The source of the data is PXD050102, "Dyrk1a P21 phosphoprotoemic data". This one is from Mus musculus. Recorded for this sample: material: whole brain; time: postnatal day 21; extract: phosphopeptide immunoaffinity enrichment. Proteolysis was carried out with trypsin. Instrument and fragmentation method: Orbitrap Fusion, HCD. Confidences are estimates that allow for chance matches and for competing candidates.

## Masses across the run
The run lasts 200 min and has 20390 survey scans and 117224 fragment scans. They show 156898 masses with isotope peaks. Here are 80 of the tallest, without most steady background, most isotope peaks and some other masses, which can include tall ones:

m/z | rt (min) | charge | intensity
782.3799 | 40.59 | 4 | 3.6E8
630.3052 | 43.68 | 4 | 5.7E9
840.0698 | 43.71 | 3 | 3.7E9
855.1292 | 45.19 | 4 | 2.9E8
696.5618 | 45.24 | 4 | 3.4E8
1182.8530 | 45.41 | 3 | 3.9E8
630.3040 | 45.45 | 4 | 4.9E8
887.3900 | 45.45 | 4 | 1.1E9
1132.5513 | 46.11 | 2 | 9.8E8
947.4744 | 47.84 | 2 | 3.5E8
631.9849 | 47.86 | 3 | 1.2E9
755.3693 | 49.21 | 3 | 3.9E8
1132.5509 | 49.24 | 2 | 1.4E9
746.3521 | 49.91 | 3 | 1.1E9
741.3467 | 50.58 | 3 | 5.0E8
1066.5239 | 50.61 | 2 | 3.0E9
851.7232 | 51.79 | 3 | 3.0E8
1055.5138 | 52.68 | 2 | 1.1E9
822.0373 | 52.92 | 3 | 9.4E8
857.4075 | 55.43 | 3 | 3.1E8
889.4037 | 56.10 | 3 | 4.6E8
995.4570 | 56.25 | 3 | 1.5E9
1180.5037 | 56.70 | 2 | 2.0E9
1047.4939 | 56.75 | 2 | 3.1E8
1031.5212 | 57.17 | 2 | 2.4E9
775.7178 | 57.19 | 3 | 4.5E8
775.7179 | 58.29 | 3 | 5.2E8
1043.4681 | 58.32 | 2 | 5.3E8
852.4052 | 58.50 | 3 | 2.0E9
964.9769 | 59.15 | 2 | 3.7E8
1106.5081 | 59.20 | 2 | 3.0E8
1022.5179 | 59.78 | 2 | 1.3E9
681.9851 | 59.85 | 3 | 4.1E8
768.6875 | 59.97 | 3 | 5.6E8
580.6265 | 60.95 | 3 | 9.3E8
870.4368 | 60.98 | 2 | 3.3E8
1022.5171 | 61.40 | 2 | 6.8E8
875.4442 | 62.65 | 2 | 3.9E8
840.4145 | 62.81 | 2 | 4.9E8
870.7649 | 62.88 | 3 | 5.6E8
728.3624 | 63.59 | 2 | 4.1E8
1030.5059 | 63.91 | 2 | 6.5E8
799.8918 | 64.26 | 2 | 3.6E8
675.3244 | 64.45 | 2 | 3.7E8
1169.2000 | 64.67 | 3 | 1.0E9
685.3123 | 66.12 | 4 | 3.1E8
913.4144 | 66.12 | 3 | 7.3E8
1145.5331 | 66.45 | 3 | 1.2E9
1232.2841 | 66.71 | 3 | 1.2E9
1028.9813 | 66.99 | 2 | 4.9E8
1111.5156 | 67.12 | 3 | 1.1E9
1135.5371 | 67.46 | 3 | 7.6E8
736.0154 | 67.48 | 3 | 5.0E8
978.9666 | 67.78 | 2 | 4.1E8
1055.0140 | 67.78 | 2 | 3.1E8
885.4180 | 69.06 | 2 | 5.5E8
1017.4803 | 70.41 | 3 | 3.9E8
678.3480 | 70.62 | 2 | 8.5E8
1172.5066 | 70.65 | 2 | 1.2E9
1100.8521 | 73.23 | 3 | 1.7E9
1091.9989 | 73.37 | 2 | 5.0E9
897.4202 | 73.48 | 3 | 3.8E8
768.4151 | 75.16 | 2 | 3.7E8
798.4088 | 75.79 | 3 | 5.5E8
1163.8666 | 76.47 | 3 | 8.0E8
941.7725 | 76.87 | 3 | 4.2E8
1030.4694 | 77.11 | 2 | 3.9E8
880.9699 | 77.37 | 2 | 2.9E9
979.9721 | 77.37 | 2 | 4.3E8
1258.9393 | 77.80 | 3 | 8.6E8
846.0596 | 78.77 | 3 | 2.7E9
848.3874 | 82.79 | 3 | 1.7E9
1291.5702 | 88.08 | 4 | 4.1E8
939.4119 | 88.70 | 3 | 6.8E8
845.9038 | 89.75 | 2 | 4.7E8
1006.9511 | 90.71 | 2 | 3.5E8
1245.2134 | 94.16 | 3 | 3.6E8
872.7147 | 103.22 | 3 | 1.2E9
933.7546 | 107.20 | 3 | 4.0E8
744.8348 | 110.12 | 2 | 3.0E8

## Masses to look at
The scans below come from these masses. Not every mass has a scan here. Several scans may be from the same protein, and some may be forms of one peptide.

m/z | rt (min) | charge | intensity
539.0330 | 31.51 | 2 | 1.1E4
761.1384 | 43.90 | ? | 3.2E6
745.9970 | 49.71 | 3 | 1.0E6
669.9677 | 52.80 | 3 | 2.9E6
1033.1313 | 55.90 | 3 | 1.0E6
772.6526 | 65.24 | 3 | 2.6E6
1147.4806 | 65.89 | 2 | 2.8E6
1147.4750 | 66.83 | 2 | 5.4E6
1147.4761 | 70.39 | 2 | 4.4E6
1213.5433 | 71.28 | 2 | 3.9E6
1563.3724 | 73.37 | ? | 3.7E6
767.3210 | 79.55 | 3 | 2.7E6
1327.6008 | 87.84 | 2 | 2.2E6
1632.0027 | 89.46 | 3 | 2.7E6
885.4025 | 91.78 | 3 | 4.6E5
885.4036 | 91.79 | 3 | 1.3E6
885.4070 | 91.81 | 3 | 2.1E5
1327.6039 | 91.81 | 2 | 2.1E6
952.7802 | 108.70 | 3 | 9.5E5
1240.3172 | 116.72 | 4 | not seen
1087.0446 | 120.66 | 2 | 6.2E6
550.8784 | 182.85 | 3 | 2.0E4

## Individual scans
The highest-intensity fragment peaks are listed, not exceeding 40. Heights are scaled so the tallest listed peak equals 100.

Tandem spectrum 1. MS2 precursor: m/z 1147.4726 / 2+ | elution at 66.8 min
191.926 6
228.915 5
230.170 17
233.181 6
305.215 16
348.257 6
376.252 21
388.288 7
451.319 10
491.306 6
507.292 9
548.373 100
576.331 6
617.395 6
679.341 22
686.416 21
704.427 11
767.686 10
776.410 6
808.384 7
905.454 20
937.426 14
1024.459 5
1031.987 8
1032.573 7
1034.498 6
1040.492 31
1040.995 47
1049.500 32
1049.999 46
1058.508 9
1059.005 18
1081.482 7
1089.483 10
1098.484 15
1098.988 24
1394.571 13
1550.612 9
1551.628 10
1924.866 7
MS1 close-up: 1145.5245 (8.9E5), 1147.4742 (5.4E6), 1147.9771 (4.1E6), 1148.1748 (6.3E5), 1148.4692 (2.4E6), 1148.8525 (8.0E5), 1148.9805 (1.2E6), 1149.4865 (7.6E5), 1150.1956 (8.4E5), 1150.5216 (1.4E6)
Peak assignments: 305.215 intact tag | 348.257 a1 | 376.252 b1 | 451.319 y1 | 507.292 b2 | 548.373 y2 | 617.395 y3-H3PO4 | 679.341 b4 | 704.427 y4-H3PO4 | 808.384 b5 | 937.426 b6 | 1024.459 b7 | 1081.482 b8 | 1098.484 parent-H3PO4^2 | 1098.988 parent-H3PO4^2 13C | 1394.571 b11-H3PO4
Call: [+304.2071]-AMGDEESGES[+79.9663]DSS[+79.9663]PK[+304.2071]
How sure: 0.95

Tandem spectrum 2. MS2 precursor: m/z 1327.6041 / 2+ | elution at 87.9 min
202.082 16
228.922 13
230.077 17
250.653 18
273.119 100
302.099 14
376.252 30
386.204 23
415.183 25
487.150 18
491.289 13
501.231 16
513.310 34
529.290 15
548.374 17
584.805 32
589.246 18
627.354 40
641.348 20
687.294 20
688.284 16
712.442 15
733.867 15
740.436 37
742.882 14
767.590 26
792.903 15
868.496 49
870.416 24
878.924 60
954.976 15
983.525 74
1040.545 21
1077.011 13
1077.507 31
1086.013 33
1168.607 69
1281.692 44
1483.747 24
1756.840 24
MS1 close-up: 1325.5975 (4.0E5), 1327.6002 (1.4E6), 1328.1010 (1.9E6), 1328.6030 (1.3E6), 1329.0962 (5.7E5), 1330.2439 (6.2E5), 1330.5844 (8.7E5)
Peak assignments: 202.082 y2-H3PO4 | 273.119 y3-H3PO4 | 302.099 internal-GED | 376.252 b1 | 386.204 y4-H3PO4 | 415.183 internal-DLGE | 501.231 y5-H3PO4 | 513.310 b2 | 627.354 b3 | 687.294 y7-H3PO4 | 712.442 a4 | 733.867 b11-NH3^2 | 740.436 b4 | 792.903 b12^2 | 868.496 b5 | 870.416 b14-NH3^2 | 878.924 b14^2 | 954.976 b16-H2O^2 | 983.525 b6 | 1040.545 b7 | 1077.011 b18-H2O^2 | 1077.507 b18-NH3^2 | 1086.013 b18^2 | 1168.607 b8 | 1281.692 b9 | 1483.747 b11 | 1756.840 b14
Call: [+304.2071]-AHNLQDGQLSDTGDLGEDIAS[+79.9663]N
How sure: 0.99

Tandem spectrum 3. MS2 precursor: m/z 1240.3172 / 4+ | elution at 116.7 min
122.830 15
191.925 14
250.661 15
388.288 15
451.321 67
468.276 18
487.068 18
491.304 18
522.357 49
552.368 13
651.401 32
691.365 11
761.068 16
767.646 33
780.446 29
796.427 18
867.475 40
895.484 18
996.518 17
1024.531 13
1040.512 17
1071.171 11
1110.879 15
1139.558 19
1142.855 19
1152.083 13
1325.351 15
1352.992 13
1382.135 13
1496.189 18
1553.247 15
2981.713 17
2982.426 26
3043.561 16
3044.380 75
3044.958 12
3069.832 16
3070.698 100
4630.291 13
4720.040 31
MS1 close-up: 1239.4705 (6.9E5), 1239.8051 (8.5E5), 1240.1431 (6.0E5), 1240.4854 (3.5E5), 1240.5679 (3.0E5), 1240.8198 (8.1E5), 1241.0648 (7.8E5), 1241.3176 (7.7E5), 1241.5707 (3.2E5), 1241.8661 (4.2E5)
Peak assignments: 451.321 y1 | 522.357 y2 | 651.401 y3 | 780.446 y4
Call: [+304.2071]-S[+79.9663]VANIIEEMES[+79.9663]LTANIDYINDSIADC[+57.0215]QANIM[+15.9949]QMEEAK[+304.2071]
How sure: 0.20
Could also be: [+304.2071]-S[+79.9663]VANIIEEM[+15.9949]ES[+79.9663]LTANIDYINDSIADC[+57.0215]QANIMQMEEAK[+304.2071], 0.10; [+304.2071]-S[+79.9663]VANIIEEMES[+79.9663]LTANIDYINDSIADC[+57.0215]QANIMQM[+15.9949]EEAK[+304.2071], 0.10; [+304.2071]-S[+79.9663]VANIIEEM[+15.9949]ESLTANIDYINDS[+79.9663]IADC[+57.0215]QANIMQMEEAK[+304.2071], 0.05
Positional isomers that this scan does not fully resolve.

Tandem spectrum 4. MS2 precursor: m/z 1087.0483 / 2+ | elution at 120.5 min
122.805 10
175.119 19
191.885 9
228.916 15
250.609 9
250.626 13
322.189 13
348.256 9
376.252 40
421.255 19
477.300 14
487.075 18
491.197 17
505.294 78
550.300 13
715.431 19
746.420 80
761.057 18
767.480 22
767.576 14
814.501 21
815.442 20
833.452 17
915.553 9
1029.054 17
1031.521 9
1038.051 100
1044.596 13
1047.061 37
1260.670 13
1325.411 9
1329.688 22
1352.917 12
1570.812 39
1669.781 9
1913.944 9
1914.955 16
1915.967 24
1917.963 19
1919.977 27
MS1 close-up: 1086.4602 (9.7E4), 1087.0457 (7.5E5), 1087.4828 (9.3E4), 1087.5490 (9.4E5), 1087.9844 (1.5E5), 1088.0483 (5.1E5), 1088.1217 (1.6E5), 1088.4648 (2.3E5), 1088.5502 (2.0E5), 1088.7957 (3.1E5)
Peak assignments: 175.119 y1 | 322.189 y2 | 348.256 a1 | 376.252 b1 | 421.255 y3 | 477.300 a2 | 505.294 b2 | 550.300 y4 | 715.431 b4 | 746.420 y6 | 814.501 b5 | 815.442 y7-H3PO4 | 915.553 b6 | 1031.521 y9-H3PO4 | 1038.051 parent-H3PO4^2 | 1044.596 b7 | 1260.670 b9 | 1329.688 b10-H3PO4 | 1570.812 y14-H3PO4
Call: [+304.2071]-AEPLVTETDS[+79.9663]PVEVFR
How sure: 0.98

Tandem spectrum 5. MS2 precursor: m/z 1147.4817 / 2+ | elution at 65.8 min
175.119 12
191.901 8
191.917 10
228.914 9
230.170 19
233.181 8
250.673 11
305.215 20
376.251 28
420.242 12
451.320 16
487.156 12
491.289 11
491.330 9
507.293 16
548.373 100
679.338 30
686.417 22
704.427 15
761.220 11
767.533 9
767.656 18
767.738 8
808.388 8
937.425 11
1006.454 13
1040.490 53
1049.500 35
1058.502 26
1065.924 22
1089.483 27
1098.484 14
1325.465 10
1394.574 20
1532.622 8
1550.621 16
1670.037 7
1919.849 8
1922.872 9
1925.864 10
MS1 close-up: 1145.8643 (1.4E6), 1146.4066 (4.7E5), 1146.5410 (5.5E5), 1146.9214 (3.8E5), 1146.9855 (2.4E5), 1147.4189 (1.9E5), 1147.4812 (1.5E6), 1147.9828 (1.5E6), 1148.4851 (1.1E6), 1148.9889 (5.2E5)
The same precursor as scan 1. A modification may sit on another residue here, which would move the fragments between the two sites. Recurring here: scan 1's b1, b2, b4, b5, b6, y1 and y2.
Peak assignments: 305.215 intact tag | 376.251 b1 | 451.320 y1 | 507.293 b2 | 548.373 y2 | 679.338 b4 | 704.427 y4-H3PO4 | 808.388 b5 | 937.425 b6 | 1006.454 b7-H3PO4 | 1098.484 parent-H3PO4^2 | 1394.574 b11-H3PO4
Call: [+304.2071]-AMGDEES[+79.9663]GESDSS[+79.9663]PK[+304.2071]
How sure: 0.55
Could also be: [+304.2071]-AMGDEESGES[+79.9663]DSS[+79.9663]PK[+304.2071], 0.35; [+304.2071]-AMGDEES[+79.9663]GESDS[+79.9663]SPK[+304.2071], 0.05
Positional isomers that this scan does not fully resolve.

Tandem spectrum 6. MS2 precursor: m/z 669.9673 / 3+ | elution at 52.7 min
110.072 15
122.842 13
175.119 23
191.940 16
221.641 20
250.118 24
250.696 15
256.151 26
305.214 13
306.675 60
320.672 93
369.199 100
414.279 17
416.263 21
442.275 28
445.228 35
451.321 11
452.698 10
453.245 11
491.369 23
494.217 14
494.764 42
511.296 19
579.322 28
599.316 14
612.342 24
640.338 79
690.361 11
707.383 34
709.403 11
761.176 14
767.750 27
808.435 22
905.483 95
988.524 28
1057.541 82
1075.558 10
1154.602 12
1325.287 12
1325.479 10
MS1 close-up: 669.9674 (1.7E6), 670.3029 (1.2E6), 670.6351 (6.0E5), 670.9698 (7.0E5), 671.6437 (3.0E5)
Peak assignments: 110.072 Imm-H | 175.119 y1 | 221.641 b1^2 | 256.151 b2-H3PO4^2 | 305.214 intact tag | 320.672 b3-H3PO4^2 | 369.199 b4-H3PO4^2 | 414.279 a1 | 416.263 y4 | 442.275 b1 | 452.698 b5-H2O^2 | 453.245 y8^2 | 494.764 y9-H3PO4^2 | 511.296 b2-H3PO4 | 579.322 y5 | 640.338 b3-H3PO4 | 690.361 y6-NH3 | 707.383 y6 | 808.435 y7 | 905.483 y8 | 988.524 y9-H3PO4 | 1075.558 y10-H3PO4
Call: [+304.2071]-HS[+79.9663]EPST[+79.9663]PTQYGALR
How sure: 0.80
Could also be: [+304.2071]-HS[+79.9663]EPS[+79.9663]TPTQYGALR, 0.20
Positional isomers that this scan does not fully resolve.

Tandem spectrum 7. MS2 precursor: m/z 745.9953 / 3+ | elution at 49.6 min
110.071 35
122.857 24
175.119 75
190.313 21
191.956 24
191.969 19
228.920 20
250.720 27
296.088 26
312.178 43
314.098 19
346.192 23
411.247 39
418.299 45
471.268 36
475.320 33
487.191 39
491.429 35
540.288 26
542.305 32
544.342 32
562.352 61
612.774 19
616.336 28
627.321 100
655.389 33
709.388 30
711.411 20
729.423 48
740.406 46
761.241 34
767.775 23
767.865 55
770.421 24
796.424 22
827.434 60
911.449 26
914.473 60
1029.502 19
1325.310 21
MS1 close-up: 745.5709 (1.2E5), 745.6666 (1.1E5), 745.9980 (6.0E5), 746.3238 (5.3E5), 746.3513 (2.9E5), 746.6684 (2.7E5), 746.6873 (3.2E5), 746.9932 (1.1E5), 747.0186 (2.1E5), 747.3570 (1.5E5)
Peak assignments: 110.071 Imm-H | 175.119 y1 | 312.178 y2 | 411.247 y3 | 418.299 b1 | 475.320 b2 | 540.288 y4 | 544.342 b3-H2O | 562.352 b3 | 627.321 y5 | 709.388 b4 | 740.406 y6 | 796.424 b5 | 827.434 y7 | 911.449 b6 | 914.473 y8 | 1029.502 y9
Call: [+304.2071]-IGSM[+15.9949]SDES[+79.9663]DSSLSEVHR
How sure: 0.99

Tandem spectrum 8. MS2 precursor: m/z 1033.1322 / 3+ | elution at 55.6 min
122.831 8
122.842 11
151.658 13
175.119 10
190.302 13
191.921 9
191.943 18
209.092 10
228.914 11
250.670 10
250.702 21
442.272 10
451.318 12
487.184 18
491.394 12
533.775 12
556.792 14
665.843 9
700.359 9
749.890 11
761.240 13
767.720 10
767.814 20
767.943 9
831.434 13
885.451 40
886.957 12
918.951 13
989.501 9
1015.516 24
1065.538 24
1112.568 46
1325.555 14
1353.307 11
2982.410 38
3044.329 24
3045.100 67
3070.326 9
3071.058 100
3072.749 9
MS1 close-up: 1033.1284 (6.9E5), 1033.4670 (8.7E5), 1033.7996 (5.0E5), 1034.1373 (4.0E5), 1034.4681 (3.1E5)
Peak assignments: 175.119 y1 | 442.272 b1 | 556.792 y10^2 | 665.843 b11-H3PO4^2 | 831.434 y7 | 885.451 b6 | 918.951 y18-H3PO4^2 | 1015.516 y9 | 1065.538 b8-H3PO4 | 1112.568 y10
Call: [+304.2071]-HNAGSNPT[+79.9663]PPASVM[+15.9949]GS[+79.9663]PPSSLQEAQR
How sure: 0.80
Could also be: [+304.2071]-HNAGSNPT[+79.9663]PPAS[+79.9663]VM[+15.9949]GSPPSSLQEAQR, 0.10
Positional isomers that this scan does not fully resolve.

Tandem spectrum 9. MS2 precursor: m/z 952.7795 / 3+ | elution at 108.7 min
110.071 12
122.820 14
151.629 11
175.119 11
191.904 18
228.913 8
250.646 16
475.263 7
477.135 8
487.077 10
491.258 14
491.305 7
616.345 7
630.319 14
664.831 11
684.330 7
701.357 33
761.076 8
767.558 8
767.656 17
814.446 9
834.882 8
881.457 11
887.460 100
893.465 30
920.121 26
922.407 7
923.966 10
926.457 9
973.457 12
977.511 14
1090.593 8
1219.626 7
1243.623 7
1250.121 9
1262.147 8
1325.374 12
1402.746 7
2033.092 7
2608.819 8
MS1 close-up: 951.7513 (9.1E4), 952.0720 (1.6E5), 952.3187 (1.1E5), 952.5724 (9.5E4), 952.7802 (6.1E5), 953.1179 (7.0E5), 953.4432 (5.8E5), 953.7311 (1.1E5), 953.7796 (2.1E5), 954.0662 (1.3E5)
Peak assignments: 175.119 y1 | 475.263 y4 | 616.345 b3-H3PO4 | 630.319 b9-H3PO4^2 | 684.330 y6-NH3 | 701.357 y6 | 814.446 y7 | 834.882 b12-H3PO4^2 | 920.121 parent-H3PO4^3 | 977.511 y8 | 1090.593 y9 | 1219.626 y10
Call: [+304.2071]-QNS[+79.9663]ATERADS[+79.9663]IEIYIPEAQTR
How sure: 0.75
Could also be: [+304.2071]-QNSAT[+79.9663]ERADS[+79.9663]IEIYIPEAQTR, 0.10
Positional isomers that this scan does not fully resolve.

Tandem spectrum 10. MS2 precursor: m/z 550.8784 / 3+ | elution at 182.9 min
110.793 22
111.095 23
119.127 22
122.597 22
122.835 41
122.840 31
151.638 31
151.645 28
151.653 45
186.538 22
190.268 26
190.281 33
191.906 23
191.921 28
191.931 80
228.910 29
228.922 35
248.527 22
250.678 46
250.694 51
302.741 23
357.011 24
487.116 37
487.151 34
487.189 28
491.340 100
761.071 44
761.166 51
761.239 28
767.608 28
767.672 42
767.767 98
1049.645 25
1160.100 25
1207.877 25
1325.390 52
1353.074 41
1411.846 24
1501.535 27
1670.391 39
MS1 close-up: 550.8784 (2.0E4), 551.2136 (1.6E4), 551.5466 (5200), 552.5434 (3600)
Peak assignments: none made
Call: no peptide assigned

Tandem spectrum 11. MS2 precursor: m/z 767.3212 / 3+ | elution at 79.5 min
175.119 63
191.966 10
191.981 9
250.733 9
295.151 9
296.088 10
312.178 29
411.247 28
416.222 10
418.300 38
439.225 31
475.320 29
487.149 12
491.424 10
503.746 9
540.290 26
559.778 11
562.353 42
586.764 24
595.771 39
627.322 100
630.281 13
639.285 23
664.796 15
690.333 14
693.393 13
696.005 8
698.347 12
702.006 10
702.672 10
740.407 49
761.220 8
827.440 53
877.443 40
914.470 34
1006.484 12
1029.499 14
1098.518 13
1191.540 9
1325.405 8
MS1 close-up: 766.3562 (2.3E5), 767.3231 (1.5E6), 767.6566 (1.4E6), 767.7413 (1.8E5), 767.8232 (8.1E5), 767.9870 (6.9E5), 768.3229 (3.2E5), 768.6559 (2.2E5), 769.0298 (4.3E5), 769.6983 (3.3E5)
Against scan 7, the neutral mass is about 63.98 Da heavier. Shared peaks include scan 7's y2, y3, y4, y5, y6, y7, y8 and y9.
Peak assignments: 175.119 y1 | 295.151 y2-NH3 | 312.178 y2 | 411.247 y3 | 418.300 b1 | 475.320 b2 | 540.290 y4 | 562.353 b3 | 627.322 y5 | 693.393 b4 | 740.407 y6 | 827.440 y7 | 877.443 b6-H3PO4 | 914.470 y8 | 1006.484 b7-H3PO4 | 1029.499 y9 | 1098.518 y10-H3PO4
Call: [+304.2071]-IGSMS[+79.9663]DES[+79.9663]DSSLSEVHR
How sure: 0.99

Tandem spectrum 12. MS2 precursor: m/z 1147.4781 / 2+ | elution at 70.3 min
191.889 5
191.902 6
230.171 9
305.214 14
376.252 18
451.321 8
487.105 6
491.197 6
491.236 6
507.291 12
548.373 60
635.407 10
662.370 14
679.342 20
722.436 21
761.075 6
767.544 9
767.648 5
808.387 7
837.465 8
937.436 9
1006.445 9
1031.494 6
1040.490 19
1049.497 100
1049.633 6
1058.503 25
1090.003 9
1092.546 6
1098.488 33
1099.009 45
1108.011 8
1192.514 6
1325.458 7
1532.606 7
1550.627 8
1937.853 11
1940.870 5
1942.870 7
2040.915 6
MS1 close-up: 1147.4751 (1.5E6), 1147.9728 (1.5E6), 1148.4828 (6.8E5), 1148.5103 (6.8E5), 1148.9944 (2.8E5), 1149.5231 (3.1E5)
The same precursor as scan 1, but 3 min later. A modification may sit on another residue here, which would move the fragments between the two sites. The peaks in common include scan 1's b1, b2, b4, b5, b6, y1 and y2.
Peak assignments: 305.214 intact tag | 376.252 b1 | 451.321 y1 | 507.291 b2 | 548.373 y2 | 635.407 y3 | 679.342 b4 | 722.436 y4 | 808.387 b5 | 837.465 y5 | 937.436 b6 | 1006.445 b7-H3PO4 | 1092.546 y8-H3PO4 | 1098.488 parent-H3PO4^2 | 1192.514 b9-H3PO4
Call: [+304.2071]-AMGDEES[+79.9663]GES[+79.9663]DSSPK[+304.2071]
How sure: 0.99

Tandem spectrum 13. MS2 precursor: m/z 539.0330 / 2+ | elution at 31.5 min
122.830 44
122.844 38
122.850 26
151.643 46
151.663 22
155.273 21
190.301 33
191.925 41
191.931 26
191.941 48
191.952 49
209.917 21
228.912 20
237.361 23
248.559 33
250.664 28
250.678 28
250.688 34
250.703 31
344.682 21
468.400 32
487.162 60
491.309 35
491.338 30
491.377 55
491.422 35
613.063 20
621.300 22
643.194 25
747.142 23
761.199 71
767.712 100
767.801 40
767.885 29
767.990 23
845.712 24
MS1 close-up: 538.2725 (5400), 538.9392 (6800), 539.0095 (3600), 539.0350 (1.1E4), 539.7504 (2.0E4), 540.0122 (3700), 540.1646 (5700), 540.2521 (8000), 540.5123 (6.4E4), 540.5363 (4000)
Peak assignments: none made
Call: no peptide assigned

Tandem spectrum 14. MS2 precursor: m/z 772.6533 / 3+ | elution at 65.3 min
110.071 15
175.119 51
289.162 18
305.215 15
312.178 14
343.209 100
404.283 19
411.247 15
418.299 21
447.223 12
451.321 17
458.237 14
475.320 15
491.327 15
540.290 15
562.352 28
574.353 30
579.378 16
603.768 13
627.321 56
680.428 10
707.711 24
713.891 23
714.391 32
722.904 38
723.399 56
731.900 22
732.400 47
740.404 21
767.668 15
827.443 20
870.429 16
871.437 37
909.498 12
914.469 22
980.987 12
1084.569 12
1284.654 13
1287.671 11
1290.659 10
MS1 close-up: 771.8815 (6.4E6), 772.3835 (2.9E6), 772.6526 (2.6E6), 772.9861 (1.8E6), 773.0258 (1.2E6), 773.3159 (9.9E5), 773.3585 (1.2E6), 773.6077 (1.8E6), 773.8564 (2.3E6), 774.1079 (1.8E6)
Relative to scan 7, this peptide measures about 79.97 Da heavier. Recurring here: that scan's y1, y2, y3, y4, y5, y6, y7 and y8.
Peak assignments: 110.071 Imm-H | 175.119 y1 | 305.215 intact tag | 312.178 y2 | 411.247 y3 | 418.299 b1 | 475.320 b2 | 540.290 y4 | 562.352 b3 | 627.321 y5 | 740.404 y6 | 827.443 y7 | 914.469 y8
Call: [+304.2071]-IGSM[+15.9949]S[+79.9663]DES[+79.9663]DSSLSEVHR
How sure: 0.95

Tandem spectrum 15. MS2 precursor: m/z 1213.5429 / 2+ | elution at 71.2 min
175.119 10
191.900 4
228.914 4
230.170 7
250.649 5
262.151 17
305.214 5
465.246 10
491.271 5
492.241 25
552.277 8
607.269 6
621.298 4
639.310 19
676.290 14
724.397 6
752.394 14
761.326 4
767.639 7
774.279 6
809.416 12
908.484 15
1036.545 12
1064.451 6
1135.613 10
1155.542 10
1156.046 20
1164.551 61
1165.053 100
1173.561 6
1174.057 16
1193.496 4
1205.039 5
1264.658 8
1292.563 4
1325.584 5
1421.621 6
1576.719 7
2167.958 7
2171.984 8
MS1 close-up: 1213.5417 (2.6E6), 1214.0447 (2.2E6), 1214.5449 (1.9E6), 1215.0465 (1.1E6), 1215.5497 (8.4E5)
Peak assignments: 175.119 y1 | 262.151 y2 | 305.214 intact tag | 465.246 b1 | 492.241 y4 | 552.277 b2 | 607.269 y5 | 621.298 b3-H2O | 639.310 b3 | 676.290 y6-H3PO4 | 724.397 a4 | 752.394 b4 | 809.416 b5 | 908.484 b6 | 1036.545 b7 | 1064.451 y10-H3PO4 | 1135.613 b8 | 1164.551 parent-H3PO4^2 | 1165.053 parent-H3PO4^2 13C | 1193.496 y11-H3PO4 | 1205.039 parent-NH3^2 | 1264.658 b9 | 1292.563 y12-H3PO4 | 1576.719 y15-H3PO4
Call: [+304.2071]-C[+57.0215]SSIGVQVETATDS[+79.9663]DTESR
How sure: 0.98

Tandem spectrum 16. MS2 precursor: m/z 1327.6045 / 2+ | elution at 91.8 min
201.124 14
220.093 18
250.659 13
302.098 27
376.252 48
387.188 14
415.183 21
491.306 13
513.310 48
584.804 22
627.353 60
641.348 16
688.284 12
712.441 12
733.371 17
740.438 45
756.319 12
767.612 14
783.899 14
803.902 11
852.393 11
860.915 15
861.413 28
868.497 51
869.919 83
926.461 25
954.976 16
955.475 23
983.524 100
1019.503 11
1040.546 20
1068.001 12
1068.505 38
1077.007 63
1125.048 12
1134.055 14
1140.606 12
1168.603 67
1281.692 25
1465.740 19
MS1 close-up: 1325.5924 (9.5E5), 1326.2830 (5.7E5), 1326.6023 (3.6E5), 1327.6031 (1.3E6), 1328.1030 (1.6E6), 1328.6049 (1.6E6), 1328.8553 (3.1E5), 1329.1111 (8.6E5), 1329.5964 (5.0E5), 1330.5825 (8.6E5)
The same precursor as scan 2, but 4 min later. A modification may sit on another residue here, which would move the fragments between the two sites. Recurring here: that scan's b2, b3, b4, b5, b6, b7, b8 and b9.
Peak assignments: 220.093 y2 | 302.098 internal-GED | 376.252 b1 | 387.188 y4-NH3 | 415.183 internal-DLGE | 513.310 b2 | 627.353 b3 | 688.284 y7-NH3 | 712.441 a4 | 733.371 b11-H3PO4^2 | 740.438 b4 | 783.899 b12-H3PO4^2 | 852.393 b13-H2O^2 | 868.497 b5 | 869.919 b14-H3PO4^2 | 926.461 b15-H3PO4^2 | 954.976 b16-H3PO4^2 | 955.475 b16-H3PO4^2 13C | 983.524 b6 | 1019.503 b17-H3PO4^2 | 1040.546 b7 | 1077.007 b18-H3PO4^2 | 1140.606 a8 | 1168.603 b8 | 1281.692 b9 | 1465.740 b11-H3PO4
Call: [+304.2071]-AHNLQDGQLS[+79.9663]DTGDLGEDIASN
How sure: 0.95

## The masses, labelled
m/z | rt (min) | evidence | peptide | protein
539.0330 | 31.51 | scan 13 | no label | -
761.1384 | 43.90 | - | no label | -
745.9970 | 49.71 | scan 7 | [+304.2071]-IGSM[+15.9949]SDES[+79.9663]DSSLSEVHR | a variant or close relative of Kif21a
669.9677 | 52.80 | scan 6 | [+304.2071]-HS[+79.9663]EPST[+79.9663]PTQYGALR (site uncertain) | Dlgap2
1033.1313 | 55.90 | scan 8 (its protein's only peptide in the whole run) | [+304.2071]-HNAGSNPT[+79.9663]PPASVM[+15.9949]GS[+79.9663]PPSSLQEAQR (site uncertain) | Pcnx3 (rests on one peptide)
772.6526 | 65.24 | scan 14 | [+304.2071]-IGSM[+15.9949]S[+79.9663]DES[+79.9663]DSSLSEVHR | a variant or close relative of Kif21a
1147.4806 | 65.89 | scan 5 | [+304.2071]-AMGDEES[+79.9663]GESDSS[+79.9663]PK[+304.2071] (site uncertain) | Dlgap2
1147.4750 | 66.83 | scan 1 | [+304.2071]-AMGDEESGES[+79.9663]DSS[+79.9663]PK[+304.2071] | Dlgap2
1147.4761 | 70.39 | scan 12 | [+304.2071]-AMGDEES[+79.9663]GES[+79.9663]DSSPK[+304.2071] | Dlgap2
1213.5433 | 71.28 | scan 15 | [+304.2071]-C[+57.0215]SSIGVQVETATDS[+79.9663]DTESR | a variant or close relative of Dlgap2
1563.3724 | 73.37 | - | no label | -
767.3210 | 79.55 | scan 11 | [+304.2071]-IGSMS[+79.9663]DES[+79.9663]DSSLSEVHR | a variant or close relative of Kif21a
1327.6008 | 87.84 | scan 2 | [+304.2071]-AHNLQDGQLSDTGDLGEDIAS[+79.9663]N | Kif21a
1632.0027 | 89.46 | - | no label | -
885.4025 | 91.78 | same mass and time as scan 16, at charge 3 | [+304.2071]-AHNLQDGQLS[+79.9663]DTGDLGEDIASN | Kif21a
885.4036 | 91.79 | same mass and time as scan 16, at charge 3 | [+304.2071]-AHNLQDGQLS[+79.9663]DTGDLGEDIASN | Kif21a
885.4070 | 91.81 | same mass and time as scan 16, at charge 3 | [+304.2071]-AHNLQDGQLS[+79.9663]DTGDLGEDIASN | Kif21a
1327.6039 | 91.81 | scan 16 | [+304.2071]-AHNLQDGQLS[+79.9663]DTGDLGEDIASN | Kif21a
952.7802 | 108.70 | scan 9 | [+304.2071]-QNS[+79.9663]ATERADS[+79.9663]IEIYIPEAQTR (site uncertain) | Dlgap2
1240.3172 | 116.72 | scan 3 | [+304.2071]-S[+79.9663]VANIIEEMES[+79.9663]LTANIDYINDSIADC[+57.0215]QANIM[+15.9949]QMEEAK[+304.2071] (only a guess) | Kif21a, if the peptide is right
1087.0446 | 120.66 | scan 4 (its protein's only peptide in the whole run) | [+304.2071]-AEPLVTETDS[+79.9663]PVEVFR | Nrsn2 (rests on one peptide)
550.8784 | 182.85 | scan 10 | no label | -

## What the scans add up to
- Scans 1, 5, 6, 9, 12 and 15: 4 peptides of Disks large-associated protein 2 (Dlgap2, Q8BJ42) or of its close relatives.
- Scans 2, 7, 11, 14 and 16: 2 peptides of Kinesin-like protein KIF21A (Kif21a, Q9QXL2) or of its close relatives. Scan 3 may belong here too.